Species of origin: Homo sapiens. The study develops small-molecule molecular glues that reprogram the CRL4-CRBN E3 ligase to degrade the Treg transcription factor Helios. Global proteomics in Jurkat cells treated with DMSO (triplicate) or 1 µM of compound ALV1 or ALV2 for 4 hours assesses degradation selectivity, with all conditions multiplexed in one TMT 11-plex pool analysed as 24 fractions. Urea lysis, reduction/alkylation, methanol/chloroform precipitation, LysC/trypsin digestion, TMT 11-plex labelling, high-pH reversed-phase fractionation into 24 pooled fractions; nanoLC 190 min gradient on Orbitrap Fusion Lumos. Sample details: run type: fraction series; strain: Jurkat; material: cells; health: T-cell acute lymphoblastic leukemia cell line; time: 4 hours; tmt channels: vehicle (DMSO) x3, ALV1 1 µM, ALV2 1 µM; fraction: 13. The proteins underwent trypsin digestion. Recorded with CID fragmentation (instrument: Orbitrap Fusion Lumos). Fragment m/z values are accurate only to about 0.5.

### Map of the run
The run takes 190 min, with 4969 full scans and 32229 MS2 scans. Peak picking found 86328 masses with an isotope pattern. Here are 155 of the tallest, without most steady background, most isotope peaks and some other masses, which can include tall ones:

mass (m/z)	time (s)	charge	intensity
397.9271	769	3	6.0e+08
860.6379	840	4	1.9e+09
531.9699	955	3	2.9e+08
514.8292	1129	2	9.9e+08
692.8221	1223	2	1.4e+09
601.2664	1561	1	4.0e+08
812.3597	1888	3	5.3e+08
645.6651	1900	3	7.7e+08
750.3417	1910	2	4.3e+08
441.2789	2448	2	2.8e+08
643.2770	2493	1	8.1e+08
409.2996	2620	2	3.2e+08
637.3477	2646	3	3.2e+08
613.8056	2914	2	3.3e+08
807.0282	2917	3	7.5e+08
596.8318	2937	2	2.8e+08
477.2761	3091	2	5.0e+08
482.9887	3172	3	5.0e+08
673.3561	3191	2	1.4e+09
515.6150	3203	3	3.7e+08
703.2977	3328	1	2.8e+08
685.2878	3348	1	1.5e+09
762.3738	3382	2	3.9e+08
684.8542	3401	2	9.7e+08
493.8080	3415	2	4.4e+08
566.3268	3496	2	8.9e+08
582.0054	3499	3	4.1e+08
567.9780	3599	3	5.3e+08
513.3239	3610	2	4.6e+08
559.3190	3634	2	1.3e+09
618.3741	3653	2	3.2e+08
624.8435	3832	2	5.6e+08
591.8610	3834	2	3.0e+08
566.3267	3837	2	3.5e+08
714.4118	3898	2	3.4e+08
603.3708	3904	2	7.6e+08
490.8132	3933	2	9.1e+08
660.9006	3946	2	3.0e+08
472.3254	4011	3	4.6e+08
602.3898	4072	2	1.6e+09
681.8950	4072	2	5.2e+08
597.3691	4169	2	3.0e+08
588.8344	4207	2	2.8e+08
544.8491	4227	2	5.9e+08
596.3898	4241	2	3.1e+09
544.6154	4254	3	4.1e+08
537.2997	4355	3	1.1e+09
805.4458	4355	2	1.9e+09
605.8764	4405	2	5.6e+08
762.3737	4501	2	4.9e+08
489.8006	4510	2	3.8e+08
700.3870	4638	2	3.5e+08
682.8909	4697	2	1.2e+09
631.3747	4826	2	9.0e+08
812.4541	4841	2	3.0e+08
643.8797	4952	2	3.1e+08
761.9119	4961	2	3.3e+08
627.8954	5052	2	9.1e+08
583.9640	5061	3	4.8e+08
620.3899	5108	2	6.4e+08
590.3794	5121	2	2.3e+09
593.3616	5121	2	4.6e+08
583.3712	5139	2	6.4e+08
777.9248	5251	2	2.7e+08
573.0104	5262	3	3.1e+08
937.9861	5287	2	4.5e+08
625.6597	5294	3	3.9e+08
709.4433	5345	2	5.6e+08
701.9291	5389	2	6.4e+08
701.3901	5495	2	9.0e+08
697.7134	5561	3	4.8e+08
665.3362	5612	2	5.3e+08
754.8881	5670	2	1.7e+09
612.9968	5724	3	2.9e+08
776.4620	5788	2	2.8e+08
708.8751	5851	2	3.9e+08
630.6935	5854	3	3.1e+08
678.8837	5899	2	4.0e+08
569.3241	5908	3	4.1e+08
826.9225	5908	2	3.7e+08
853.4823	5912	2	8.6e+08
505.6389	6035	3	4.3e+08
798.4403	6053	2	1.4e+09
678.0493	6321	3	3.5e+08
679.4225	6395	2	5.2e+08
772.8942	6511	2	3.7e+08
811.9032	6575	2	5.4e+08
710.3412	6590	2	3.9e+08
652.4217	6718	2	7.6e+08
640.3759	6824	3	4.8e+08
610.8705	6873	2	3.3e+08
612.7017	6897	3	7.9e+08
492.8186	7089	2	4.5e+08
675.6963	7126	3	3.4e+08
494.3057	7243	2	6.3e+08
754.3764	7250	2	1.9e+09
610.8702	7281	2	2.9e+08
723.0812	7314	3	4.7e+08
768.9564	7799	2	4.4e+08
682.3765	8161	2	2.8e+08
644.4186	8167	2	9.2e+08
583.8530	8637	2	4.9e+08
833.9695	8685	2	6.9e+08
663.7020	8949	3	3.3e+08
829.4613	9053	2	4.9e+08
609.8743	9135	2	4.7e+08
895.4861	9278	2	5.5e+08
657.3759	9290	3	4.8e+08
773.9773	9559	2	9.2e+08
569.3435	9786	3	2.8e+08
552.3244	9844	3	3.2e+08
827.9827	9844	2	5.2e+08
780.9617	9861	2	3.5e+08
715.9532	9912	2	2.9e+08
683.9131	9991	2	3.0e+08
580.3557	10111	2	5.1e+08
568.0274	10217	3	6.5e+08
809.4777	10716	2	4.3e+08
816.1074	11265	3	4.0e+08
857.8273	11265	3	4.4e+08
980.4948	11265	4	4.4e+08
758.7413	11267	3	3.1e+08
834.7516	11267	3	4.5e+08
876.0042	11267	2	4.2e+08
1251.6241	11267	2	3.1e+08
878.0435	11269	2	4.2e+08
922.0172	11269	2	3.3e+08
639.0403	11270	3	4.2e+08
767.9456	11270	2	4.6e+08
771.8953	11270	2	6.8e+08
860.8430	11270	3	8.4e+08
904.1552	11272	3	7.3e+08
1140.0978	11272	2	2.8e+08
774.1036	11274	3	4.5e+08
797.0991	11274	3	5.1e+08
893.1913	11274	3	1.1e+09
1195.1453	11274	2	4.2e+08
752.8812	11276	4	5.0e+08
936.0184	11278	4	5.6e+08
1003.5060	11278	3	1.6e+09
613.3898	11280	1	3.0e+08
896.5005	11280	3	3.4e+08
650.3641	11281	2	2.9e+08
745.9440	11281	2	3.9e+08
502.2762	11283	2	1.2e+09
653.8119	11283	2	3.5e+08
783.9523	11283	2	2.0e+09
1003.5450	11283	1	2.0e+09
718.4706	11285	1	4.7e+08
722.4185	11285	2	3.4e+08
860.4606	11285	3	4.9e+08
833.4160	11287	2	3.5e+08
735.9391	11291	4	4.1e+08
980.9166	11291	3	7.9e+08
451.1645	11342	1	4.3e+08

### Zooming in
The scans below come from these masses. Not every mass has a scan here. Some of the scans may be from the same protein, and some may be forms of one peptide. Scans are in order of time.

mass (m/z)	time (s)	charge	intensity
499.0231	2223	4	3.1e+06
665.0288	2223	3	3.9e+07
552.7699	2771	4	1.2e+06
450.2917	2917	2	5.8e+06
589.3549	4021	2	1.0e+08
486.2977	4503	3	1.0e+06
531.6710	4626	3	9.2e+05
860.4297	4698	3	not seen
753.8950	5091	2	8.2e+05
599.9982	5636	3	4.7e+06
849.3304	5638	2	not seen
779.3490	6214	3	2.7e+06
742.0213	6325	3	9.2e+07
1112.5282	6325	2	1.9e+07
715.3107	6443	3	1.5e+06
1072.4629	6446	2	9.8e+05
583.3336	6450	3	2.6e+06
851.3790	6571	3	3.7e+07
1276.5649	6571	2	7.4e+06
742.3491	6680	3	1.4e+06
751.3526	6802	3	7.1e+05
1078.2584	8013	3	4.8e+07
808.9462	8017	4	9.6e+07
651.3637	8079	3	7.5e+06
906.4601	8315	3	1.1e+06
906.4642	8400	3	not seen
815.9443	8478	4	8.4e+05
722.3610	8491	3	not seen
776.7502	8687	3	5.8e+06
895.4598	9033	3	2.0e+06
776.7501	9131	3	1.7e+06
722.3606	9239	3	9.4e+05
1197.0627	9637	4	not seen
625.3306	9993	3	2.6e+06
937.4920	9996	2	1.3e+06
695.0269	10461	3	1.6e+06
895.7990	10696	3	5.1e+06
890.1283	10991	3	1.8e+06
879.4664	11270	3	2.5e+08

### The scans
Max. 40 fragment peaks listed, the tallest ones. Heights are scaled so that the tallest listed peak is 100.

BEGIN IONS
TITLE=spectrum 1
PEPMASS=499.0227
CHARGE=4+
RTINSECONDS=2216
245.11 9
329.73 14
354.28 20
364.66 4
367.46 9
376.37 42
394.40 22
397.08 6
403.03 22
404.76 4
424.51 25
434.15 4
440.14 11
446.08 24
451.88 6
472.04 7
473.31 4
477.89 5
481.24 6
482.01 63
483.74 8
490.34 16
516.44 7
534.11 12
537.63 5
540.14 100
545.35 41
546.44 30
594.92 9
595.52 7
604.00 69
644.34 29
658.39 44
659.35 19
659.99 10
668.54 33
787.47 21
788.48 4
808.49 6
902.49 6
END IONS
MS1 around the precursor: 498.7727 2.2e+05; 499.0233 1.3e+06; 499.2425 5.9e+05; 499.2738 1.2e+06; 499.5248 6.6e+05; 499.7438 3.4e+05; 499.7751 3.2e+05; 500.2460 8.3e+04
Match: [+229.1629]-DEALEDEDNK[+229.1629]K[+229.1629]
P(correct): 99%
Fragment matches: 329.73: b(4)^2, 364.66: y(5)^3, 367.46: y(2)^2, 376.37: y(1), 394.40: b(5)^2, 403.03: y(6)^3, 424.51: y(3)^2, 451.88: b(6)^2, 482.01: y(4)^2, 483.74: y(8)^3, 516.44: b(7)^2, 545.35: b(3), 594.92: y(6)-H2O^2, 604.00: y(6)^2, 658.39: b(4), 659.35: b(4) iso1, 668.54: y(7)^2, 787.47: b(5), 788.48: b(5) iso1, 902.49: b(6)

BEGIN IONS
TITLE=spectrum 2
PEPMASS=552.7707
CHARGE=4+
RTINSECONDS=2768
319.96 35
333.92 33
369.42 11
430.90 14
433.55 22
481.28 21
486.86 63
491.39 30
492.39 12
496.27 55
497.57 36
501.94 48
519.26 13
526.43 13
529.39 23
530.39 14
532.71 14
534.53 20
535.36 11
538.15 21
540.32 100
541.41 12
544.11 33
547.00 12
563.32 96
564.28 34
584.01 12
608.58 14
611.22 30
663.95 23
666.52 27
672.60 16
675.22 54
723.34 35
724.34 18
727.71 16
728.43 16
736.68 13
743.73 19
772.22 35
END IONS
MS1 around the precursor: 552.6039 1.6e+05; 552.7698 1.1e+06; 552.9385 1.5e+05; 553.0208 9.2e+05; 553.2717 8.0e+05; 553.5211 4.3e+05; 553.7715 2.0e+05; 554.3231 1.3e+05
Match: [+229.1629]-WLHAQQVQQHC[+57.0215]PMC[+57.0215]R
P(correct): 99%
Fragment matches: 333.92: b(3)^2, 369.42: b(4)^2, 430.90: y(6)^2, 433.55: b(5)^2, 491.39: y(11)^3, 496.27: b(10)^3, 497.57: b(6)^2, 529.39: b(2), 547.00: b(7)^2, 563.32: y(4), 564.28: y(4) iso1, 608.58: y(9)^2, 611.22: b(8)^2, 666.52: b(3), 672.60: y(10)^2, 675.22: b(9)^2, 723.34: y(5), 724.34: y(5) iso1, 736.68: y(11)^2, 743.73: b(10)^2, 772.22: y(12)^2

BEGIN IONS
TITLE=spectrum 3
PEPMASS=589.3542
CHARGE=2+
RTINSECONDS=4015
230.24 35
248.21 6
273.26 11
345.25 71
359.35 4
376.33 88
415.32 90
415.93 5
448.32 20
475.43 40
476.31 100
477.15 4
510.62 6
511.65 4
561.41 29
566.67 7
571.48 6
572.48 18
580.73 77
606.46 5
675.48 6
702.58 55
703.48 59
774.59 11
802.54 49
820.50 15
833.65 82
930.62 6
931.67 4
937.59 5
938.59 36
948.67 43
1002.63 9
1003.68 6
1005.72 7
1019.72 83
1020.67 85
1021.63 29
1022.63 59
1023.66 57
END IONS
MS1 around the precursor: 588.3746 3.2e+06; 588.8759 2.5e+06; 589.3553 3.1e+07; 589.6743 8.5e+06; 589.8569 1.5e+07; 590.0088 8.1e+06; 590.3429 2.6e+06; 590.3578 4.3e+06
Match: unassigned

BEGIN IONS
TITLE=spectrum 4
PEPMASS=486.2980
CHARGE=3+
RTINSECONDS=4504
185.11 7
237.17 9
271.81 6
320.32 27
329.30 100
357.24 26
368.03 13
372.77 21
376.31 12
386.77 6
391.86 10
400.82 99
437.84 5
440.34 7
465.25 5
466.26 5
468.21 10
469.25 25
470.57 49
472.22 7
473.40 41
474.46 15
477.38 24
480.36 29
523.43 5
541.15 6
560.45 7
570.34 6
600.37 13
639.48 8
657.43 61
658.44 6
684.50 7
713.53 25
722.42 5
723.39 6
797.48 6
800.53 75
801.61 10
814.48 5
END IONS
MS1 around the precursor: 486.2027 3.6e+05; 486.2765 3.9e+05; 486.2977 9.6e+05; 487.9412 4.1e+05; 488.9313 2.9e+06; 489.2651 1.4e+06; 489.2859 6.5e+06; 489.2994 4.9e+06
Match: [+229.1629]-EIQISPSPK[+229.1629]
P(correct): 99%
Fragment matches: 320.32: y(4)-H2O^2, 329.30: y(4)^2, 357.24: b(4)^2, 372.77: y(5)^2, 376.31: y(1), 391.86: b(5)-H2O^2, 400.82: b(5)^2, 440.34: b(6)-H2O^2, 472.22: b(2), 473.40: y(2), 474.46: y(2) iso1, 480.36: prec-H2O^3, 560.45: y(3), 600.37: b(3), 639.48: y(4)-H2O, 657.43: y(4), 658.44: y(4) iso1, 713.53: b(4), 800.53: b(5), 801.61: b(5) iso1

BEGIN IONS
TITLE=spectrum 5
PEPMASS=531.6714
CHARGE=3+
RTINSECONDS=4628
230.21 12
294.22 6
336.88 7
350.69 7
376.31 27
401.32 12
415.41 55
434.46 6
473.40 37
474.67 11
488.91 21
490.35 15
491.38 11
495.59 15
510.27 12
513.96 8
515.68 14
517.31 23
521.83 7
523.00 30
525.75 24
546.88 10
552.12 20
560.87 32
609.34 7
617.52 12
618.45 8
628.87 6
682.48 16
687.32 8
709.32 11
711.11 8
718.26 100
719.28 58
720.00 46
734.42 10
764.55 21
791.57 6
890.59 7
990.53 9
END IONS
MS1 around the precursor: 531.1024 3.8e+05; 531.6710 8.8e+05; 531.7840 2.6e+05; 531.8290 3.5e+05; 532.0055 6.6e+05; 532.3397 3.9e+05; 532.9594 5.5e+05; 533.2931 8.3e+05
Match: [+229.1629]-K[+229.1629]LEFGSPK[+229.1629]
P(correct): 99%
Fragment matches: 294.22: b(1)^2, 350.69: b(2)^2, 376.31: y(1), 415.41: b(3)^2, 473.40: y(2), 488.91: b(4)^2, 517.31: b(5)^2, 525.75: prec-H2O^3, 552.12: b(6)-H2O^2, 560.87: b(6)^2, 609.34: b(7)^2, 617.52: y(4), 682.48: b(2)-H2O, 764.55: y(5)

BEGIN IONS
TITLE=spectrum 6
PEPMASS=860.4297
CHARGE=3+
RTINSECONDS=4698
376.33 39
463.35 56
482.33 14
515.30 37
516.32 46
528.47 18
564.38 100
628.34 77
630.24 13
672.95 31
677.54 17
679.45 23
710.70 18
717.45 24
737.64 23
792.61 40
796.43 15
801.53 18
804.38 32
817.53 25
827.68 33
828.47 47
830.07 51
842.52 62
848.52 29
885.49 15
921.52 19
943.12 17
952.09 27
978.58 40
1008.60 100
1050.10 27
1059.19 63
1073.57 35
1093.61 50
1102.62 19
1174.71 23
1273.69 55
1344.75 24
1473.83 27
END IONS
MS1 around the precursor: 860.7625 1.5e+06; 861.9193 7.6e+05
Match: [+229.1629]-N[+0.9840]NEESPTATVAEQGEDITSK[+229.1629]
P(correct): 55%
Other contenders: [+229.1629]-NN[+0.9840]EESPTATVAEQGEDITSK[+229.1629], probability 45%
Fragment matches, assuming the first: 376.33: y(1), 463.35: y(2), 564.38: y(3), 628.34: b(10)-H2O^2, 672.95: b(11)^2, 677.54: y(4), 717.45: b(4), 737.64: b(12)^2, 792.61: y(5), 801.53: b(13)^2, 804.38: b(5), 830.07: b(14)^2, 885.49: b(15)-H2O^2, 921.52: y(6), 943.12: b(16)-H2O^2, 952.09: b(16)^2, 978.58: y(7), 1008.60: b(17)^2, 1050.10: b(18)-H2O^2, 1059.19: b(18)^2, 1073.57: b(8), 1093.61: b(19)-H2O^2, 1102.62: b(19)^2, 1174.71: b(9), 1273.69: b(10), 1344.75: b(11), 1473.83: b(12)

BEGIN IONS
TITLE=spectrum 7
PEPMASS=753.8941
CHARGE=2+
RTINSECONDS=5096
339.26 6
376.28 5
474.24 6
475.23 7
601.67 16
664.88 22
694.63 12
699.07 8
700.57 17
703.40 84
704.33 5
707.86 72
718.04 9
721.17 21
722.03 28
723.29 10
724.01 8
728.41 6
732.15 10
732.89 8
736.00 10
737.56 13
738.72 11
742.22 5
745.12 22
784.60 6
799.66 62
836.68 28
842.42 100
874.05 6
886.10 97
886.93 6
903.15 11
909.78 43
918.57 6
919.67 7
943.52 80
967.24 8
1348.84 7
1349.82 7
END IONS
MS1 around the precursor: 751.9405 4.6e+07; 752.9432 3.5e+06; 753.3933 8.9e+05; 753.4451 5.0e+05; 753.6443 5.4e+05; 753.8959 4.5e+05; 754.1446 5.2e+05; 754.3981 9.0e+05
Match: unidentified

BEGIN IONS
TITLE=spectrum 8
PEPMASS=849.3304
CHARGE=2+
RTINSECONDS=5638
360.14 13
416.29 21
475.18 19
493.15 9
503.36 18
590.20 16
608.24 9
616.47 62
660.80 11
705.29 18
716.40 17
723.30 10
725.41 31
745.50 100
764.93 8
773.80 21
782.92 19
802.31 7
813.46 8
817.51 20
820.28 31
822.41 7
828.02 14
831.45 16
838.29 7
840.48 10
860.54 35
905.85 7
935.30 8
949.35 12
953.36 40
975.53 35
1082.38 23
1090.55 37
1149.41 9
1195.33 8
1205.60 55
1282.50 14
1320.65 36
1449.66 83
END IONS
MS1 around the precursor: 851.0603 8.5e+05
Match: [+229.1629]-WSLEDDDDDEDD
P(correct): 99%
Fragment matches: 360.14: y(3)-H2O, 416.29: b(1), 475.18: y(4)-H2O, 493.15: y(4), 503.36: b(2), 590.20: y(5)-H2O, 608.24: y(5), 616.47: b(3), 705.29: y(6)-H2O, 723.30: y(6), 745.50: b(4), 838.29: y(7), 840.48: prec-H2O^2, 860.54: b(5), 935.30: y(8)-H2O, 953.36: y(8), 975.53: b(6), 1082.38: y(9), 1090.55: b(7), 1195.33: y(10), 1205.60: b(8), 1282.50: y(11), 1320.65: b(9), 1449.66: b(10)

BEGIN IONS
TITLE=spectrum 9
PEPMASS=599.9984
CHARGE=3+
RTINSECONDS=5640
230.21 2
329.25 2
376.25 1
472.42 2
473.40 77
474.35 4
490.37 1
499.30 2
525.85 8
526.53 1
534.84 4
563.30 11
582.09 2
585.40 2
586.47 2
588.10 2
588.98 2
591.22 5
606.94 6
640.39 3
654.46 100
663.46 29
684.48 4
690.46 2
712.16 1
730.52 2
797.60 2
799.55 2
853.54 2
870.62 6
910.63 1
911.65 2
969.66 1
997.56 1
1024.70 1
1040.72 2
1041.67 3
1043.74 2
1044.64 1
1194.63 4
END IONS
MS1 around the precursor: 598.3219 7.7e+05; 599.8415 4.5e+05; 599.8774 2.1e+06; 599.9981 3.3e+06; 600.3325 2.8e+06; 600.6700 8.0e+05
Match: [+229.1629]-PEYAYGSAGSLPK[+229.1629]
P(correct): 99%
Fragment matches: 473.40: y(2), 474.35: y(2) iso1, 525.85: b(8)-H2O^2, 534.84: b(8)^2, 563.30: b(9)^2, 586.47: y(3), 606.94: b(10)^2, 654.46: b(11)-H2O^2, 690.46: b(4), 730.52: y(5), 853.54: b(5), 870.62: y(7)-H2O, 997.56: b(7), 1194.63: b(10)-H2O

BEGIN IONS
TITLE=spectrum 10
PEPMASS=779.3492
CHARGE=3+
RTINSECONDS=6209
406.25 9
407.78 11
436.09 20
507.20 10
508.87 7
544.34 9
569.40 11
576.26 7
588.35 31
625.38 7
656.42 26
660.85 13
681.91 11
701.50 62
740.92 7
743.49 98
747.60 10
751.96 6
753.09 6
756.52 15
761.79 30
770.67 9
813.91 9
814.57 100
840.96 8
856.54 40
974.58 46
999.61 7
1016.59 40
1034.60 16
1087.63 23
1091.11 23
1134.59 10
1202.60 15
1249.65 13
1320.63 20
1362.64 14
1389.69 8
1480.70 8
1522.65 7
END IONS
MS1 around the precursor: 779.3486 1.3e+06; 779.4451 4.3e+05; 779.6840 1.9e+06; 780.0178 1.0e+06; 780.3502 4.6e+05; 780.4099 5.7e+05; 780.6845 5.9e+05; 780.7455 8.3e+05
Match: [+229.1629]-DGGELLC[+57.0215]C[+57.0215]DAC[+57.0215]ISSYHIH
P(correct): 99%
Fragment matches: 406.25: y(3), 508.87: y(8)^2, 544.34: y(9)^2, 569.40: y(4), 588.35: b(4), 625.38: b(9)^2, 656.42: y(5), 660.85: b(10)^2, 681.91: y(11)^2, 701.50: b(5), 740.92: b(11)^2, 743.49: y(6), 753.09: y(12)-H2O^2, 761.79: y(12)^2, 814.57: b(6), 840.96: b(13)^2, 856.54: y(7), 974.58: b(7), 1016.59: y(8), 1034.60: b(16)^2, 1087.63: y(9), 1091.11: b(17)^2, 1134.59: b(8), 1202.60: y(10), 1249.65: b(9), 1320.63: b(10), 1362.64: y(11), 1480.70: b(11), 1522.65: y(12)

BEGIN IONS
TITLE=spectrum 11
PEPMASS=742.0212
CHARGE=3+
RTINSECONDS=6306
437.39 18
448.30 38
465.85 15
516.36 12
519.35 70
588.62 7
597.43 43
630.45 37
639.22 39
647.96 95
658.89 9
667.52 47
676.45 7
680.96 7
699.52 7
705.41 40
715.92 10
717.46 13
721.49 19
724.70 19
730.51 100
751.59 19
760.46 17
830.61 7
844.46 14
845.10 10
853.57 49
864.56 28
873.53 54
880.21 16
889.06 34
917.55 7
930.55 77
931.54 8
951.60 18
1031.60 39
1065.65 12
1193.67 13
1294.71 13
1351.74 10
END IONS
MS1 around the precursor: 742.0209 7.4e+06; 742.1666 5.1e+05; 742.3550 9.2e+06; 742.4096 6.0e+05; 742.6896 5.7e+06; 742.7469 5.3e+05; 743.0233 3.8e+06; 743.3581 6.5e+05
Match: [+229.1629]-DDGISFSNQTGPAWAGSER
P(correct): 99%
Fragment matches: 437.39: y(8)^2, 448.30: y(4), 465.85: y(9)^2, 516.36: y(10)^2, 519.35: y(5), 588.62: b(9)-H2O^2, 597.43: b(9)^2, 630.45: b(4), 647.96: b(10)^2, 667.52: b(11)-H2O^2, 676.45: b(11)^2, 680.96: y(13)^2, 699.52: b(5)-H2O, 705.41: y(6), 715.92: b(12)-H2O^2, 717.46: b(5), 751.59: b(13)-H2O^2, 760.46: b(13)^2, 844.46: b(14)-H2O^2, 853.57: b(14)^2, 864.56: b(6), 873.53: y(8), 880.21: b(15)-H2O^2, 889.06: b(15)^2, 917.55: b(16)^2, 930.55: y(9), 951.60: b(7), 1031.60: y(10), 1065.65: b(8), 1193.67: b(9), 1294.71: b(10), 1351.74: b(11)

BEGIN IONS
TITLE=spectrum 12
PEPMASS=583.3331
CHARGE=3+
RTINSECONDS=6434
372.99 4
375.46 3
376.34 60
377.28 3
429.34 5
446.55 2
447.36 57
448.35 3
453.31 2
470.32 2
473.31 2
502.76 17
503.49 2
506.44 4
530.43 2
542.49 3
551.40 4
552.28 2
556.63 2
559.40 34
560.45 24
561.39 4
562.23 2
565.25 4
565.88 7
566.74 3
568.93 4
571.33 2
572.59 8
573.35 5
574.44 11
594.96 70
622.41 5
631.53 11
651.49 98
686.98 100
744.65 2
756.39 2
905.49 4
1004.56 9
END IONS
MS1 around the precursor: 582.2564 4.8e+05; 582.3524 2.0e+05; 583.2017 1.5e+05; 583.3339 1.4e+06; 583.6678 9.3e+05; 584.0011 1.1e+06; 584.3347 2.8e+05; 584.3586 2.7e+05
Match: [+229.1629]-QSSDEEVIALAK[+229.1629]
P(correct): 99%
Fragment matches: 372.99: y(5)^2, 376.34: y(1), 377.28: y(1) iso1, 429.34: y(2)-H2O, 447.36: y(2), 448.35: y(2) iso1, 453.31: b(6)^2, 502.76: b(7)^2, 551.40: y(8)^2, 559.40: b(8)^2, 560.45: y(3), 561.39: y(3) iso1, 594.96: b(9)^2, 631.53: y(4), 651.49: b(10)^2, 686.98: b(11)^2, 905.49: b(6), 1004.56: b(7)

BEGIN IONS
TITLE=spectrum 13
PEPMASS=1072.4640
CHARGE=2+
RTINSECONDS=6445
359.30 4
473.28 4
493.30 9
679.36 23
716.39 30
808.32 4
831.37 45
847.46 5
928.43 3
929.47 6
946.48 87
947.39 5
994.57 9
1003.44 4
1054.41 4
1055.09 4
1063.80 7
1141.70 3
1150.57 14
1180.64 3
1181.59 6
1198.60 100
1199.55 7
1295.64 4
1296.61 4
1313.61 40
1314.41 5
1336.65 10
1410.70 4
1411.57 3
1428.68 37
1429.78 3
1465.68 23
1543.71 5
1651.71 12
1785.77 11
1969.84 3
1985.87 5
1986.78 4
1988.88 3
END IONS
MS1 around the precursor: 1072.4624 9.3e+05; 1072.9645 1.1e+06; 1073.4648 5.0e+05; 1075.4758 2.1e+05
Match: [+229.1629]-ENQDDDGFWEGEFNGR
P(correct): 99%
Fragment matches: 359.30: b(1), 473.28: b(2), 493.30: y(4), 679.36: y(6), 716.39: b(4), 808.32: y(7), 831.37: b(5), 928.43: b(6)-H2O, 929.47: b(6)-NH3, 946.48: b(6), 947.39: b(6) iso1, 994.57: y(8), 1003.44: b(7), 1141.70: y(9), 1150.57: b(8), 1180.64: y(10)-H2O, 1181.59: y(10)-NH3, 1198.60: y(10), 1199.55: y(10) iso1, 1295.64: y(11)-H2O, 1296.61: y(11)-NH3, 1313.61: y(11), 1314.41: y(11) iso1, 1336.65: b(9), 1410.70: y(12)-H2O, 1428.68: y(12), 1429.78: y(12) iso1, 1465.68: b(10), 1543.71: y(13), 1651.71: b(12), 1785.77: y(15), 1969.84: b(15)

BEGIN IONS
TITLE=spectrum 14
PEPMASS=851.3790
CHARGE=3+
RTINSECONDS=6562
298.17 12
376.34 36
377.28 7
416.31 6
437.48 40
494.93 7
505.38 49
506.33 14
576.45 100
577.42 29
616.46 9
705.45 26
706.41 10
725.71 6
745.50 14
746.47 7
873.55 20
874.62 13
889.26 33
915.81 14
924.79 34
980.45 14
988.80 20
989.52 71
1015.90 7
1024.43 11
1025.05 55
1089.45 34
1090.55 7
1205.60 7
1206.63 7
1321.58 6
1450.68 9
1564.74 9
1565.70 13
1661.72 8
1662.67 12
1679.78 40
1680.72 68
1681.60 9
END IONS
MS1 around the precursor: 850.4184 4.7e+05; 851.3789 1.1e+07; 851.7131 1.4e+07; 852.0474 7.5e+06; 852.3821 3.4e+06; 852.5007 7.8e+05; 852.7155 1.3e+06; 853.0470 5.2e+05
Against scan 8, this peptide measures about 854.47 Da heavier. Recurring here: scan 8's b(1), b(3), b(4), b(7) and b(8).
Match: [+229.1629]-WSLEDDDDDEDDPAEAEK[+229.1629]
P(correct): 99%
Fragment matches: 376.34: y(1), 377.28: y(1) iso1, 416.31: b(1), 437.48: y(6)^2, 494.93: y(7)^2, 505.38: y(2), 506.33: y(2) iso1, 576.45: y(3), 577.42: y(3) iso1, 616.46: b(3), 705.45: y(4), 706.41: y(4) iso1, 725.71: b(10)^2, 745.50: b(4), 746.47: b(4) iso1, 873.55: y(6), 874.62: y(6) iso1, 889.26: b(13)^2, 915.81: b(14)-H2O^2 or b(14)-NH3^2, 924.79: b(14)^2, 988.80: b(15)^2 or y(7), 1024.43: b(16)^2, 1090.55: b(7), 1205.60: b(8), 1564.74: b(11), 1661.72: b(12)-H2O, 1679.78: b(12)

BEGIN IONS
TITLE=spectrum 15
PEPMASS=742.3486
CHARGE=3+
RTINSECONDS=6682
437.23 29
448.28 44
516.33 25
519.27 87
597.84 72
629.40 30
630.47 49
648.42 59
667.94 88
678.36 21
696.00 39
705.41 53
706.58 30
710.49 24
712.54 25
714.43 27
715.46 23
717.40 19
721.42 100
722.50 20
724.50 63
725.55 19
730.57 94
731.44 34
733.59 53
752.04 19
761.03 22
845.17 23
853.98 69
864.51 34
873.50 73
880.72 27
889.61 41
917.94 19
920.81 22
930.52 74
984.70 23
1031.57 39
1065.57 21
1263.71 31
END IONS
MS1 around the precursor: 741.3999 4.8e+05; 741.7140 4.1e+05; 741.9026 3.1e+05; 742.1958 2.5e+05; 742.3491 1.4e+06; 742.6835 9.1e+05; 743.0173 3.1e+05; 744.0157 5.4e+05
Against scan 11, the neutral mass is about 0.98 Da heavier. The peaks in common include that scan's y(4), y(5), y(6), y(8), y(8)^2, y(9), y(10) and y(10)^2.
Match: [+229.1629]-DDGISFSNQ[+0.9840]TGPAWAGSER
P(correct): 55%
Other contenders: [+229.1629]-DDGISFSN[+0.9840]QTGPAWAGSER, probability 40%
Fragment matches, assuming the first: 437.23: y(8)^2, 448.28: y(4), 516.33: y(10)^2, 519.27: y(5), 597.84: b(9)^2, 630.47: b(4), 648.42: b(10)^2, 667.94: b(11)-H2O^2, 705.41: y(6), 706.58: y(6) iso1, 717.40: b(5), 752.04: b(13)-H2O^2, 761.03: b(13)^2, 845.17: b(14)-H2O^2, 853.98: b(14)^2, 864.51: b(6), 873.50: y(8), 880.72: b(15)-H2O^2, 889.61: b(15)^2, 917.94: b(16)^2, 930.52: y(9), 1031.57: y(10), 1065.57: b(8)

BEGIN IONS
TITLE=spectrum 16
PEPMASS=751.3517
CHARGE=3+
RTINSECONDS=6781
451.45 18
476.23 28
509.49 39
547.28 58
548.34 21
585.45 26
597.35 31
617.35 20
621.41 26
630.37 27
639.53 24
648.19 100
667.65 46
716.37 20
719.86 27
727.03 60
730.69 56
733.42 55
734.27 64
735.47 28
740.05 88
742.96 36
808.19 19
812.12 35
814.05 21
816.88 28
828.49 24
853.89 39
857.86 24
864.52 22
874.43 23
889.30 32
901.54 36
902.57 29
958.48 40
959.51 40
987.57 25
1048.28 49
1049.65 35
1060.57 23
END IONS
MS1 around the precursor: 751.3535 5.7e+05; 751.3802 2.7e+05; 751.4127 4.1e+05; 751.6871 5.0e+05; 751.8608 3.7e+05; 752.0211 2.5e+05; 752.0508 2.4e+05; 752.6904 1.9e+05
Match: [+229.1629]-DDGISFSNQTGPAWAGS[+27.9949]ER
P(correct): 35%
Fragment matches: 451.45: y(8)^2, 476.23: y(4), 547.28: y(5), 548.34: y(5) iso1, 585.45: y(11)-H2O^2, 597.35: b(9)^2, 630.37: b(4), 648.19: b(10)^2, 733.42: y(6), 812.12: y(15)^2, 853.89: b(14)^2, 864.52: b(6), 889.30: b(15)^2, 901.54: y(8), 958.48: y(9)

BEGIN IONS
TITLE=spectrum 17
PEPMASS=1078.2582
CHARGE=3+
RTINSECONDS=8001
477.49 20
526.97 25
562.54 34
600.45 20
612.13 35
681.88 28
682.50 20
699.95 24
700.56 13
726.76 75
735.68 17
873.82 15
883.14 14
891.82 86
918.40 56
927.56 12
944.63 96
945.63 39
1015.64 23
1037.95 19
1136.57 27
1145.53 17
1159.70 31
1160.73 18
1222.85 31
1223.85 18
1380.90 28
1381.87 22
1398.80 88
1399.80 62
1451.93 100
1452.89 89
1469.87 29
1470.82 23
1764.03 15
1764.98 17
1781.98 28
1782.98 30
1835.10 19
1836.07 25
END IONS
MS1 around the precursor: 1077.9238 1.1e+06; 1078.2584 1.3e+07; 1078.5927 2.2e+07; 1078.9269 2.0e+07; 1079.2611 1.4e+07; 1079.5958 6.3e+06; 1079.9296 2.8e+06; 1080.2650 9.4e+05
Match: [+229.1629]-LASVPAGGAVAVSAAPGSAAPAAGSAPAAAEEK[+229.1629]
P(correct): 90%
Fragment matches: 477.49: b(9)^2, 526.97: b(10)^2, 562.54: b(11)^2, 600.45: b(4), 612.13: b(12)^2, 699.95: y(13)^2, 735.68: y(14)^2, 873.82: b(19)-H2O^2, 891.82: y(18)^2, 918.40: b(20)^2, 944.63: y(7), 945.63: y(7) iso1, 1015.64: y(8), 1037.95: b(23)^2, 1145.53: b(26)^2, 1159.70: y(10), 1160.73: y(10) iso1, 1222.85: b(12), 1223.85: b(12) iso1, 1380.90: b(14), 1381.87: b(14) iso1, 1398.80: y(13), 1399.80: y(13) iso1, 1451.93: b(15), 1452.89: b(15) iso1, 1469.87: y(14), 1470.82: y(14) iso1, 1764.03: b(19), 1764.98: b(19) iso1, 1781.98: y(18), 1782.98: y(18) iso1, 1835.10: b(20), 1836.07: y(19)-NH3

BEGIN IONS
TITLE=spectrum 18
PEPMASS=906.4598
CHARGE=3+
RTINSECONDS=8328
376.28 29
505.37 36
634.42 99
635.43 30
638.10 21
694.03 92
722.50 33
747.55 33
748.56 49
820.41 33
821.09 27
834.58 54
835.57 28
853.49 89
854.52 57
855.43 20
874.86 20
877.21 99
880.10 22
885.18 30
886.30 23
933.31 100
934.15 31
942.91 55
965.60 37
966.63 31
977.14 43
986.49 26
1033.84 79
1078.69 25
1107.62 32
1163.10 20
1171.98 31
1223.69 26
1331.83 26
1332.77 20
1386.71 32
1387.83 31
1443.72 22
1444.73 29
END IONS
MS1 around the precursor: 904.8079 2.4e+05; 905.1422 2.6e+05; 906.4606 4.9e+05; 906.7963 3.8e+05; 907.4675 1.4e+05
Match: [+229.1629]-QM[+15.9949]NM[+15.9949]SPPPGNAGPVIMSIEEK[+229.1629]
P(correct): 99%
Fragment matches: 376.28: y(1), 505.37: y(2) or b(2), 634.42: y(3), 635.43: y(3) iso1, 638.10: y(9)^2, 694.03: b(11)^2, 722.50: b(12)^2, 747.55: y(4), 820.41: b(14)^2, 834.58: y(5), 835.57: y(5) iso1, 853.49: b(5), 854.52: b(5) iso1, 877.21: b(15)^2, 933.31: y(16)^2, 942.91: b(16)^2, 965.60: y(6), 1033.84: b(18)-H2O^2, 1078.69: y(7), 1171.98: b(20)^2, 1331.83: y(10), 1332.77: y(10) iso1, 1386.71: b(11), 1387.83: b(11) iso1, 1443.72: b(12)

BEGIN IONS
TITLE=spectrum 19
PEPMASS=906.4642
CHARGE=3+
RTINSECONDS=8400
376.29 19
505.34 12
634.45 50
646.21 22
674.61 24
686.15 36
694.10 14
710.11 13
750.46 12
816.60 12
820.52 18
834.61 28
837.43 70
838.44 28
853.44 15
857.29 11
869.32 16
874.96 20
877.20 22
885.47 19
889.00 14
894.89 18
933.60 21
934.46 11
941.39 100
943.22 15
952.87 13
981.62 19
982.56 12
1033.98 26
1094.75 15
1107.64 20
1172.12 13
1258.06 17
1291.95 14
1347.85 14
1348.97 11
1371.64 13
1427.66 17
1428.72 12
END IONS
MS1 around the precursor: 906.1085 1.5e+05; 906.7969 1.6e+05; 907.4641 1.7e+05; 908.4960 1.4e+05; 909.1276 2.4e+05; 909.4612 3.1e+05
Same precursor as scan 18. A modification may sit on another residue here, which would move the fragments between the two sites. Recurring here: scan 18's y(1), y(3) and y(5).
Match: [+229.1629]-QM[+15.9949]NMSPPPGNAGPVIM[+15.9949]SIEEK[+229.1629]
P(correct): 70%
Other contenders: [+229.1629]-QMNM[+15.9949]SPPPGNAGPVIM[+15.9949]SIEEK[+229.1629], probability 30%
Fragment matches, assuming the first: 376.29: y(1), 505.34: y(2) or b(2), 634.45: y(3), 646.21: y(9)^2, 674.61: y(10)^2, 686.15: b(11)^2, 710.11: y(11)^2, 750.46: b(4), 816.60: y(5)-H2O, 820.52: b(5)-NH3, 834.61: y(5), 837.43: b(5), 838.44: b(5) iso1, 869.32: b(15)^2, 933.60: b(16)-H2O^2, 941.39: y(16)^2, 981.62: y(6), 982.56: y(6) iso1, 1094.75: y(7), 1347.85: y(10), 1348.97: y(10) iso1, 1427.66: b(12), 1428.72: b(12) iso1

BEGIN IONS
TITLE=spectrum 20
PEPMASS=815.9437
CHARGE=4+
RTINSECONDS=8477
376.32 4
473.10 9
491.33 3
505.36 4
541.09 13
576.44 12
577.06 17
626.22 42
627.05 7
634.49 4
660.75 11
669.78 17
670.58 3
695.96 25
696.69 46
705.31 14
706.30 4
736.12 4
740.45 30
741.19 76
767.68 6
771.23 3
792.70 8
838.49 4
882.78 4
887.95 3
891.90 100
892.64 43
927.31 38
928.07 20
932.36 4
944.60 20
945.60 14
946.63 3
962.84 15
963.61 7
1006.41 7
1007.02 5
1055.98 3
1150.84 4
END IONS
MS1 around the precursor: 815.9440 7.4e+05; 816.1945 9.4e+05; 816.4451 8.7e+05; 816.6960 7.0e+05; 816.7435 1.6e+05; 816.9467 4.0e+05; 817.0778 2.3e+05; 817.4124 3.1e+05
Match: [+229.1629]-LAS[+27.9949]VPAGGAVAVSAAPGSAAPAAGSAPAAAEEK[+229.1629]
P(correct): 30%
Fragment matches: 376.32: y(1), 473.10: y(7)^2, 505.36: y(2), 541.09: b(10)^2, 576.44: b(11)^2, 634.49: y(3), 705.31: y(4), 706.30: y(4) iso1, 740.45: b(15)^2, 891.90: y(18)^2, 892.64: b(8)-H2O, 927.31: y(19)^2, 944.60: y(7), 945.60: y(7) iso1, 962.84: y(20)^2, 1007.02: b(22)-H2O^2

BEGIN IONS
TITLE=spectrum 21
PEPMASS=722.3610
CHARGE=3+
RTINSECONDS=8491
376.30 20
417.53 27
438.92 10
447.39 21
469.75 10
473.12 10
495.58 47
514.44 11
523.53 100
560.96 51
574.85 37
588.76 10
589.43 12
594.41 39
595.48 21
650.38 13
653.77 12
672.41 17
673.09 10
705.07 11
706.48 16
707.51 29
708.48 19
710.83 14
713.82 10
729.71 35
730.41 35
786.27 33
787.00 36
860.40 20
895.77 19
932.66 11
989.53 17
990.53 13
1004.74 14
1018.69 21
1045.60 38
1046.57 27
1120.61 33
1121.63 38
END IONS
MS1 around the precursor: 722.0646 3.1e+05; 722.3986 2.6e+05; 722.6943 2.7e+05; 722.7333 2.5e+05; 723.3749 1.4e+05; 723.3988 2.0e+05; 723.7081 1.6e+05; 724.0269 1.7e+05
Match: [+229.1629]-WSM[+15.9949]PELMPDPSADSK[+229.1629]
P(correct): 90%
Fragment matches: 376.30: y(1), 417.53: y(6)^2, 514.44: y(8)-H2O^2, 523.53: y(8)^2, 560.96: b(7)^2, 588.76: y(9)^2, 650.38: b(3), 706.48: b(10)-H2O^2, 895.77: b(14)^2, 989.53: b(6), 990.53: b(6) iso1, 1045.60: y(8), 1046.57: y(8) iso1, 1120.61: b(7)

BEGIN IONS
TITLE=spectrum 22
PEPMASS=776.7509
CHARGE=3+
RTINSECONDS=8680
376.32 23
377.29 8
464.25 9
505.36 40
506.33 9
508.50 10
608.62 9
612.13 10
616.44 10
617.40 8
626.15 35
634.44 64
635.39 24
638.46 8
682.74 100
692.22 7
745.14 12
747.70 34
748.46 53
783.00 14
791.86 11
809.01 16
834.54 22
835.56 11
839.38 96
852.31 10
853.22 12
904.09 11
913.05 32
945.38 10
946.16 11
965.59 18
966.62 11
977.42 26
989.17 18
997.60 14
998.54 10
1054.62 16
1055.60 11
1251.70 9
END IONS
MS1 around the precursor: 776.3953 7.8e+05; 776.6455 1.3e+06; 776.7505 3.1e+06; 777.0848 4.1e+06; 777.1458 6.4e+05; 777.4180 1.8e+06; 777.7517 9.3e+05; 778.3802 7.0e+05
Relative to scan 18, the neutral mass is about 389.13 Da lighter. Shared peaks include that scan's y(1), y(3), y(5) and y(6). Shifted by that mass, divided by the ion's charge: scan 18's b(5) to 464.25 (b(2) here), b(11) to 997.60 (b(8) here), b(12) to 1054.62 (b(9) here), b(14)^2 to 626.15 (b(11)^2 here), b(15)^2 to 682.74 (b(12)^2 here).
Match: [+229.1629]-M[+15.9949]SPPPGNAGPVIMSIEEK[+229.1629]
P(correct): 99%
Fragment matches: 376.32: y(1), 377.29: b(1), 464.25: b(2), 505.36: y(2), 506.33: y(2) iso1, 616.44: y(3)-H2O, 626.15: b(11)^2, 634.44: y(3), 635.39: y(3) iso1, 682.74: b(12)^2, 747.70: y(4) or b(13)^2, 791.86: b(14)^2, 834.54: y(5), 835.56: y(5) iso1, 965.59: y(6), 966.62: y(6) iso1, 977.42: b(17)^2, 997.60: b(8), 998.54: b(8) iso1, 1054.62: b(9), 1055.60: b(9) iso1

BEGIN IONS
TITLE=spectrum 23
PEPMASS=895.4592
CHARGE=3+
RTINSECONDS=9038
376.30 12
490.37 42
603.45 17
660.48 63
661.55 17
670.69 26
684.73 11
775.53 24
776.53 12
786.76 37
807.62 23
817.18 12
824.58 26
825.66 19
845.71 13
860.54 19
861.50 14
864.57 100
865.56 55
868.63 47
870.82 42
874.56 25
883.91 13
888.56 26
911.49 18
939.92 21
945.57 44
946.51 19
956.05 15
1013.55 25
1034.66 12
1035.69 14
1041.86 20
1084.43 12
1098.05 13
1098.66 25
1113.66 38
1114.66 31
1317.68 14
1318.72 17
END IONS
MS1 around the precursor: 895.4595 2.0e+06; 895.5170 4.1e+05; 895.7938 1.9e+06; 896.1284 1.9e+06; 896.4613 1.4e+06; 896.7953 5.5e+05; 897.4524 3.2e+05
Match: [+229.1629]-GIGM[+15.9949]GNIGPAGM[+31.9898]GMEGIGFGINK[+229.1629]
P(correct): 50%
Other contenders: [+229.1629]-GIGM[+15.9949]GNIGPAGMGM[+31.9898]EGIGFGINK[+229.1629], probability 35%
Fragment matches, assuming the first: 376.30: y(1), 490.37: y(2), 603.45: y(3), 660.48: y(4), 661.55: y(4) iso1, 775.53: b(6), 776.53: b(6) iso1, 786.76: y(13)^2, 807.62: y(5), 817.18: b(15)-H2O^2, 845.71: b(16)-H2O^2, 860.54: a(7), 864.57: y(6), 865.56: y(6) iso1, 870.82: y(15)^2, 888.56: b(7), 939.92: b(18)^2, 945.57: b(8), 946.51: b(8) iso1, 1034.66: y(8), 1041.86: b(20)^2, 1098.05: b(21)^2, 1113.66: b(10)

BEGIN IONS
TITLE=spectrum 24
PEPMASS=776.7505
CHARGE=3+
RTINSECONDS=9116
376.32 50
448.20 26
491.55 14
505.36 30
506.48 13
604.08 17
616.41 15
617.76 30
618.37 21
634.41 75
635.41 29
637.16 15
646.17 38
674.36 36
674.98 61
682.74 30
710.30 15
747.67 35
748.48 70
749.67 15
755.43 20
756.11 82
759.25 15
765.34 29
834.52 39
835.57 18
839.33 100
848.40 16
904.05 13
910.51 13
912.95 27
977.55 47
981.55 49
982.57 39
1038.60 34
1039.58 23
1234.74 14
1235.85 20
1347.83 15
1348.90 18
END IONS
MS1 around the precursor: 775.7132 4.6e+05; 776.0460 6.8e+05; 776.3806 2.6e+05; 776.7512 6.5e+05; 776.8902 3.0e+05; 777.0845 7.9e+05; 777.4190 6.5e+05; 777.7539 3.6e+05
The same precursor as scan 22, but 7 min later. A modification may sit on another residue here, which would move the fragments between the two sites. Shared peaks include that scan's y(1), y(2), y(3) and y(5).
Match: [+229.1629]-MSPPPGNAGPVIM[+15.9949]SIEEK[+229.1629]
P(correct): 99%
Fragment matches: 376.32: y(1), 448.20: b(2), 491.55: y(6)^2 or b(8)^2, 505.36: y(2), 506.48: y(2) iso1, 616.41: y(3)-H2O, 617.76: b(11)^2, 634.41: y(3), 635.41: y(3) iso1, 646.17: y(9)^2, 674.36: b(12)^2 or y(10)^2, 710.30: y(11)^2, 747.67: y(4) or b(13)^2, 834.52: y(5), 835.57: y(5) iso1, 848.40: b(15)^2, 910.51: b(7), 912.95: b(16)^2, 981.55: y(6) or b(8), 1038.60: b(9), 1039.58: b(9) iso1, 1234.74: b(11), 1347.83: y(10) or b(12)

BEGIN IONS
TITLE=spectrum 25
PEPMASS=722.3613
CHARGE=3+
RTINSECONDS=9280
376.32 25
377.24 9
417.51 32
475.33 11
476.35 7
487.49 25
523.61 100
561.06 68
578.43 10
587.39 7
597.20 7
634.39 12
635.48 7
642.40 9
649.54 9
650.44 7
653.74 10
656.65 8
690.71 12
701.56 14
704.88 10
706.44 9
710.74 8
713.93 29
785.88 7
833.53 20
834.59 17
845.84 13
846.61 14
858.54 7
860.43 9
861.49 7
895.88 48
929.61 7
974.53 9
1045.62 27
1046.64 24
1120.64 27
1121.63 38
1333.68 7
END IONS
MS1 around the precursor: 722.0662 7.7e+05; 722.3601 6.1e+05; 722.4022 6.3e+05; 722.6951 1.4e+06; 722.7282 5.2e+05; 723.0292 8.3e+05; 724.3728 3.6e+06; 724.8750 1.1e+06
The same precursor as scan 21, but 13 min later. A modification may sit on another residue here, which would move the fragments between the two sites. The peaks in common include that scan's b(7), b(7)^2, b(14)^2, y(1), y(6)^2, y(8) and y(8)^2.
Match: [+229.1629]-WSMPELM[+15.9949]PDPSADSK[+229.1629]
P(correct): 98%
Fragment matches: 376.32: y(1), 417.51: y(6)^2, 487.49: b(6)^2, 523.61: y(8)^2, 561.06: b(7)^2, 578.43: y(3), 597.20: y(9)^2, 634.39: b(3), 635.48: b(3) iso1, 649.54: y(4), 653.74: y(10)^2, 706.44: b(10)-H2O^2, 833.53: y(6), 860.43: b(5), 895.88: b(14)^2, 1045.62: y(8), 1120.64: b(7)

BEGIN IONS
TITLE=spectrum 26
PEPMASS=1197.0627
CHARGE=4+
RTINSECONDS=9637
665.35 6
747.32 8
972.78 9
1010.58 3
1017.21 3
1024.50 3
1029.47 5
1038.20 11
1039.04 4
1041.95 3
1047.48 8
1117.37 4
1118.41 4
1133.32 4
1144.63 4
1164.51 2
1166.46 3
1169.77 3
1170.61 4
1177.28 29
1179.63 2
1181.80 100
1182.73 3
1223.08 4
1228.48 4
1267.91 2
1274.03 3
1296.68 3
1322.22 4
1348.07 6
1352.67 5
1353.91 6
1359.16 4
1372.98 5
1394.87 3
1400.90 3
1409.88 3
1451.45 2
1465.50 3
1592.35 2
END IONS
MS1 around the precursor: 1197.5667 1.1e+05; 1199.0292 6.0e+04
Match: [+229.1629]-VASTMTDGANTMIEHDDTLPSQLGTM[+15.9949]VINAEDEEEEGTMK[+229.1629]
P(correct): 35%
Other contenders: [+229.1629]-VASTMTDGANTM[+15.9949]IEHDDTLPSQLGTMVINAEDEEEEGTMK[+229.1629], probability 10%; [+229.1629]-VASTM[+15.9949]TDGANTMIEHDDTLPSQLGTMVINAEDEEEEGTMK[+229.1629], probability 10%
Fragment matches, assuming the first: 665.35: y(4), 1177.28: b(10), 1181.80: y(8), 1182.73: y(8) iso1, 1228.48: y(20)^2, 1296.68: y(9)

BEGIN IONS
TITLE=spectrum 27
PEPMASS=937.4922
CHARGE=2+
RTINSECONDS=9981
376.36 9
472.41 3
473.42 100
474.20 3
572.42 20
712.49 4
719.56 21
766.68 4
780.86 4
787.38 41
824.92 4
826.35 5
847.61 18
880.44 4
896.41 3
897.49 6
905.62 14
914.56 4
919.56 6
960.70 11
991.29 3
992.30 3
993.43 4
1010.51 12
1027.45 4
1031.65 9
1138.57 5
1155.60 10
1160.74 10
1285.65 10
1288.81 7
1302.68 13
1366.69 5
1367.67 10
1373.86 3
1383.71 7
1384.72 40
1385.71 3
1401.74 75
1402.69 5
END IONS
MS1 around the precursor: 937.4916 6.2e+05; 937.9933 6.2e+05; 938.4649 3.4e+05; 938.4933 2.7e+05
Match: NNGNWQEALQFVPK[+229.1629]
P(correct): 99%
Fragment matches: 376.36: y(1), 473.42: y(2), 572.42: y(3), 719.56: y(4), 826.35: b(7)-NH3, 847.61: y(5), 896.41: b(8)-H2O, 897.49: b(8)-NH3, 914.56: b(8), 960.70: y(6), 1010.51: b(9)-NH3, 1027.45: b(9), 1031.65: y(7), 1138.57: b(10)-NH3, 1155.60: b(10), 1160.74: y(8), 1285.65: b(11)-NH3, 1288.81: y(9), 1302.68: b(11), 1383.71: b(12)-H2O, 1384.72: b(12)-NH3, 1385.71: b(12)-NH3 iso1, 1401.74: b(12), 1402.69: b(12) iso1

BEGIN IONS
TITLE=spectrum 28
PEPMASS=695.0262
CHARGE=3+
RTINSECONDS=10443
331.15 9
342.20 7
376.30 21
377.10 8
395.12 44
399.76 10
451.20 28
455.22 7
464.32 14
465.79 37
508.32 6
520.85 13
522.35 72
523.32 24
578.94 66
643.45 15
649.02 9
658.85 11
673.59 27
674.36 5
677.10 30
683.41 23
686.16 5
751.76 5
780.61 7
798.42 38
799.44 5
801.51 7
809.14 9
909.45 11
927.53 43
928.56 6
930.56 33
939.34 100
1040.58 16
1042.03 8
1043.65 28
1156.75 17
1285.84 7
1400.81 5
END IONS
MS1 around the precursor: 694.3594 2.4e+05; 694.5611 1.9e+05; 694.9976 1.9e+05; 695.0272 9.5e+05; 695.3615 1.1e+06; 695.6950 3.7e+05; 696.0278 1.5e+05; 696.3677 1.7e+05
Match: [+229.1629]-IC[+57.0215]AVQEIIEDC[+57.0215]M[+15.9949]K[+229.1629]
P(correct): 99%
Fragment matches: 342.20: y(3)^2, 376.30: y(1), 399.76: y(4)^2, 464.32: y(5)^2, 465.79: b(6)^2, 520.85: y(6)^2, 522.35: b(7)^2, 578.94: b(8)^2, 643.45: b(9)^2, 673.59: b(4), 683.41: y(3), 798.42: y(4), 799.44: y(4) iso1, 801.51: b(5), 909.45: y(5)-H2O, 927.53: y(5), 928.56: y(5) iso1, 930.56: b(6), 1040.58: y(6), 1043.65: b(7), 1156.75: b(8), 1285.84: b(9), 1400.81: b(10)

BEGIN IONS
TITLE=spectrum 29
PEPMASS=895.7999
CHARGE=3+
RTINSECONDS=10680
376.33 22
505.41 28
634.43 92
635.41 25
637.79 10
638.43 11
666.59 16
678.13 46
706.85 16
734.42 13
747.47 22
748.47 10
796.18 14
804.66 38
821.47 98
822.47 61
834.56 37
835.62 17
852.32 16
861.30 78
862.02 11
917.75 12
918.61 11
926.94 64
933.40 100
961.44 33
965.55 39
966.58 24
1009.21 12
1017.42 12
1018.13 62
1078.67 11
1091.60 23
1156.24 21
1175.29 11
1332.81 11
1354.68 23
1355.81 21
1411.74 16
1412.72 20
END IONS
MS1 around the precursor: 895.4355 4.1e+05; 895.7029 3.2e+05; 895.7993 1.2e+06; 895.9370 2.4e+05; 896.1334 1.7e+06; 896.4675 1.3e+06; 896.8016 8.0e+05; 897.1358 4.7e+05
Against scan 18, the neutral mass is about 31.98 Da lighter. Shared peaks include that scan's y(1), y(3), y(4), y(5), y(6), y(7) and y(16)^2. Moved by the same mass, divided by the ion's charge: scan 18's b(5) to 821.47, b(11) to 1354.68, b(11)^2 to 678.13, b(12) to 1411.74, b(14)^2 to 804.66.
Match: [+229.1629]-QMNMSPPPGNAGPVIMSIEEK[+229.1629]
P(correct): 99%
Fragment matches: 376.33: y(1), 505.41: y(2), 634.43: y(3), 635.41: y(3) iso1, 666.59: y(10)^2, 678.13: b(11)^2, 734.42: b(4), 747.47: y(4), 748.47: y(4) iso1, 804.66: b(14)^2, 821.47: b(5), 822.47: b(5) iso1, 834.56: y(5), 835.62: y(5) iso1, 861.30: b(15)^2, 917.75: b(16)-H2O^2, 926.94: b(16)^2, 933.40: y(16)^2, 965.55: y(6), 966.58: y(6) iso1, 1078.67: y(7), 1354.68: b(11), 1355.81: b(11) iso1, 1411.74: b(12)

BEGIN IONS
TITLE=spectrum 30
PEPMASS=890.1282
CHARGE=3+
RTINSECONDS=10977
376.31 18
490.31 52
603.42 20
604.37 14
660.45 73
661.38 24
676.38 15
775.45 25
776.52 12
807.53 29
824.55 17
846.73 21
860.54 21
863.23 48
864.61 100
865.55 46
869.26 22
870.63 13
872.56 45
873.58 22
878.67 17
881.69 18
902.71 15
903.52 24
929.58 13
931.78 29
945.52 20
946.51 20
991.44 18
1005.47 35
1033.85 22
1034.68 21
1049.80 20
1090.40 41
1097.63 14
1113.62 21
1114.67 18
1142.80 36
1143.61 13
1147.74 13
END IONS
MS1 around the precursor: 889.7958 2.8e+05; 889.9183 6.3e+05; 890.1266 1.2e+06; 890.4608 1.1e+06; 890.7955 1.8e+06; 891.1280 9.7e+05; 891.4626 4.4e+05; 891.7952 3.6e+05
Match: [+229.1629]-GIGM[+15.9949]GNIGPAGM[+15.9949]GMEGIGFGINK[+229.1629]
P(correct): 45%
Other contenders: [+229.1629]-GIGM[+15.9949]GNIGPAGMGM[+15.9949]EGIGFGINK[+229.1629], probability 40%; [+229.1629]-GIGMGNIGPAGM[+15.9949]GM[+15.9949]EGIGFGINK[+229.1629], probability 10%
Fragment matches, assuming the first: 376.31: y(1), 490.31: y(2), 603.42: y(3), 660.45: y(4), 676.38: y(11)^2, 775.45: b(6), 776.52: b(6) iso1, 807.53: y(5), 846.73: b(16)^2, 860.54: a(7), 864.61: y(6), 865.55: y(6) iso1, 931.78: b(18)^2, 945.52: b(8), 1005.47: b(19)^2, 1033.85: b(20)^2, 1034.68: y(8), 1090.40: b(21)^2, 1097.63: y(20)-H2O^2, 1113.62: b(10), 1114.67: b(10) iso1

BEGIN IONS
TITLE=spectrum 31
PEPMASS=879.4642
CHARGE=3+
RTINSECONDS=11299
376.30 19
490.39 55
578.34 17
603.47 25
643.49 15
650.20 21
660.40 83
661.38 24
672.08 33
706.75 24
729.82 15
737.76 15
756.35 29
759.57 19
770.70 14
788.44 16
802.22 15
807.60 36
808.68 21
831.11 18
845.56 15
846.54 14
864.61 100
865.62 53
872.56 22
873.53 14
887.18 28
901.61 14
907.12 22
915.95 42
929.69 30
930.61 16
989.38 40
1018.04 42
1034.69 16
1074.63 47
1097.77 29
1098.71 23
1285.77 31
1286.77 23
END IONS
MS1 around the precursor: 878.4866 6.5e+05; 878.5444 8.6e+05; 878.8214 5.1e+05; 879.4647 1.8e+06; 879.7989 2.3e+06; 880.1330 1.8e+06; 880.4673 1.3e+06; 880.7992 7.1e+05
Match: [+229.1629]-GIGMGNIGPAGMGMEGIGFGINK[+229.1629]
P(correct): 99%
Fragment matches: 376.30: y(1), 490.39: y(2), 603.47: y(3), 643.49: b(12)^2 or y(4)-NH3, 660.40: y(4), 661.38: y(4) iso1, 672.08: b(13)^2, 737.76: b(14)^2, 759.57: b(6), 770.70: y(13)^2, 802.22: b(15)^2, 807.60: y(5), 808.68: y(5) iso1, 845.56: y(15)-H2O^2, 864.61: y(6), 865.62: y(6) iso1, 872.56: b(7), 873.53: b(7) iso1, 887.18: b(17)^2, 901.61: a(8), 915.95: b(18)^2, 929.69: b(8), 930.61: b(8) iso1, 989.38: b(19)^2, 1034.69: y(8), 1097.77: b(10), 1098.71: b(10) iso1, 1285.77: b(12), 1286.77: b(12) iso1

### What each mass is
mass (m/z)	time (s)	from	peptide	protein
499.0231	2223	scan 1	[+229.1629]-DEALEDEDNK[+229.1629]K[+229.1629]	EIF2S2
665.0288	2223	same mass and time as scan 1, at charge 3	[+229.1629]-DEALEDEDNK[+229.1629]K[+229.1629]	EIF2S2
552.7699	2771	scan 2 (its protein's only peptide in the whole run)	[+229.1629]-WLHAQQVQQHC[+57.0215]PMC[+57.0215]R	ANAPC11 (rests on one peptide)
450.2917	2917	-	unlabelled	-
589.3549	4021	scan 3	unlabelled	-
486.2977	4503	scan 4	[+229.1629]-EIQISPSPK[+229.1629]	FCHSD2
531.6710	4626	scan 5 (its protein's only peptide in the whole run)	[+229.1629]-K[+229.1629]LEFGSPK[+229.1629]	SSH1 (rests on one peptide)
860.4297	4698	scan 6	[+229.1629]-N[+0.9840]NEESPTATVAEQGEDITSK[+229.1629] (site uncertain)	FKBP5
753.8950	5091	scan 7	unlabelled	-
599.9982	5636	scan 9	[+229.1629]-PEYAYGSAGSLPK[+229.1629]	FKBP5
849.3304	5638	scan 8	[+229.1629]-WSLEDDDDDEDD	DDX46
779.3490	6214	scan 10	[+229.1629]-DGGELLC[+57.0215]C[+57.0215]DAC[+57.0215]ISSYHIH	CHD3
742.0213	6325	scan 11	[+229.1629]-DDGISFSNQTGPAWAGSER	EIF2S2
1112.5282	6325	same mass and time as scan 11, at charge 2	[+229.1629]-DDGISFSNQTGPAWAGSER	EIF2S2
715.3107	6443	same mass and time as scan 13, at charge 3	[+229.1629]-ENQDDDGFWEGEFNGR	FCHSD2
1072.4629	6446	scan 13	[+229.1629]-ENQDDDGFWEGEFNGR	FCHSD2
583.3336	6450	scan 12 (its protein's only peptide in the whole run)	[+229.1629]-QSSDEEVIALAK[+229.1629]	TCEA2 (rests on one peptide)
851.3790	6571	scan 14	[+229.1629]-WSLEDDDDDEDDPAEAEK[+229.1629]	DDX46
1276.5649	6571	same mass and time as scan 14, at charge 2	[+229.1629]-WSLEDDDDDEDDPAEAEK[+229.1629]	DDX46
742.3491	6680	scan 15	[+229.1629]-DDGISFSNQ[+0.9840]TGPAWAGSER (site uncertain)	EIF2S2
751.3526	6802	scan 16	[+229.1629]-DDGISFSNQTGPAWAGS[+27.9949]ER (only a guess)	EIF2S2, if the peptide is right
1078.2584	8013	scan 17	[+229.1629]-LASVPAGGAVAVSAAPGSAAPAAGSAPAAAEEK[+229.1629]	RPLP2
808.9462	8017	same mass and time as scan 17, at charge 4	[+229.1629]-LASVPAGGAVAVSAAPGSAAPAAGSAPAAAEEK[+229.1629]	RPLP2
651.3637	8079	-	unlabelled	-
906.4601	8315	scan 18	[+229.1629]-QM[+15.9949]NM[+15.9949]SPPPGNAGPVIMSIEEK[+229.1629]	PABPN1 (or a close relative)
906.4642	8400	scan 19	[+229.1629]-QM[+15.9949]NMSPPPGNAGPVIM[+15.9949]SIEEK[+229.1629] (site uncertain)	PABPN1 (or a close relative)
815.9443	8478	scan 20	[+229.1629]-LAS[+27.9949]VPAGGAVAVSAAPGSAAPAAGSAPAAAEEK[+229.1629] (only a guess)	RPLP2, if the peptide is right
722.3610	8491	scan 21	[+229.1629]-WSM[+15.9949]PELMPDPSADSK[+229.1629]	CHD3
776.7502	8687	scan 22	[+229.1629]-M[+15.9949]SPPPGNAGPVIMSIEEK[+229.1629]	PABPN1 (or a close relative)
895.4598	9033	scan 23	[+229.1629]-GIGM[+15.9949]GNIGPAGM[+31.9898]GMEGIGFGINK[+229.1629] (site uncertain)	HNRNPM
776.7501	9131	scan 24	[+229.1629]-MSPPPGNAGPVIM[+15.9949]SIEEK[+229.1629]	PABPN1 (or a close relative)
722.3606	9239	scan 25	[+229.1629]-WSMPELM[+15.9949]PDPSADSK[+229.1629]	CHD3
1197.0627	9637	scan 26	[+229.1629]-VASTMTDGANTMIEHDDTLPSQLGTM[+15.9949]VINAEDEEEEGTMK[+229.1629] (only a guess)	STK4, if the peptide is right
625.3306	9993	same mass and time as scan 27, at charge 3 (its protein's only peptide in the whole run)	NNGNWQEALQFVPK[+229.1629]	TRMT10C (rests on one peptide)
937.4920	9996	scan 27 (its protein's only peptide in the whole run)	NNGNWQEALQFVPK[+229.1629]	TRMT10C (rests on one peptide)
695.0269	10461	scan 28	[+229.1629]-IC[+57.0215]AVQEIIEDC[+57.0215]M[+15.9949]K[+229.1629]	BAG5
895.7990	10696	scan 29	[+229.1629]-QMNMSPPPGNAGPVIMSIEEK[+229.1629]	PABPN1 (or a close relative)
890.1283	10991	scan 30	[+229.1629]-GIGM[+15.9949]GNIGPAGM[+15.9949]GMEGIGFGINK[+229.1629] (site uncertain)	HNRNPM
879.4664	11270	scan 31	[+229.1629]-GIGMGNIGPAGMGMEGIGFGINK[+229.1629]	HNRNPM

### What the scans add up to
- Scans 1, 11 and 15: 2 peptides of Eukaryotic translation initiation factor 2 subunit 2 (EIF2S2, P20042). These scans cover residues 143-172 of its 333 residues. Scan 16 may belong here too.
- Scans 4 and 13: 2 peptides of F-BAR and double SH3 domains protein 2 (FCHSD2, O94868). These scans cover residues 600-615 and 640-648 of its 740 residues.
- Scans 6 and 9: 2 peptides of Peptidyl-prolyl cis-trans isomerase FKBP5 (FKBP5, Q13451). These scans cover residues 9-28 and 109-121 of its 457 residues.
- Scans 8 and 14: 2 peptides of Probable ATP-dependent RNA helicase DDX46 (DDX46, Q7L014). These scans cover residues 198-215 of its 1031 residues.
- Scans 10, 21 and 25: 2 peptides of Chromodomain-helicase-DNA-binding protein 3 (CHD3, Q12873). These scans cover residues 464-481 and 1512-1526 of its 2000 residues.
- Scans 18, 19, 22, 24 and 29: 2 peptides of Polyadenylate-binding protein 2 (PABPN1, Q86U42). These scans cover residues 146-166 of its 306 residues. Each could also come from a close relative.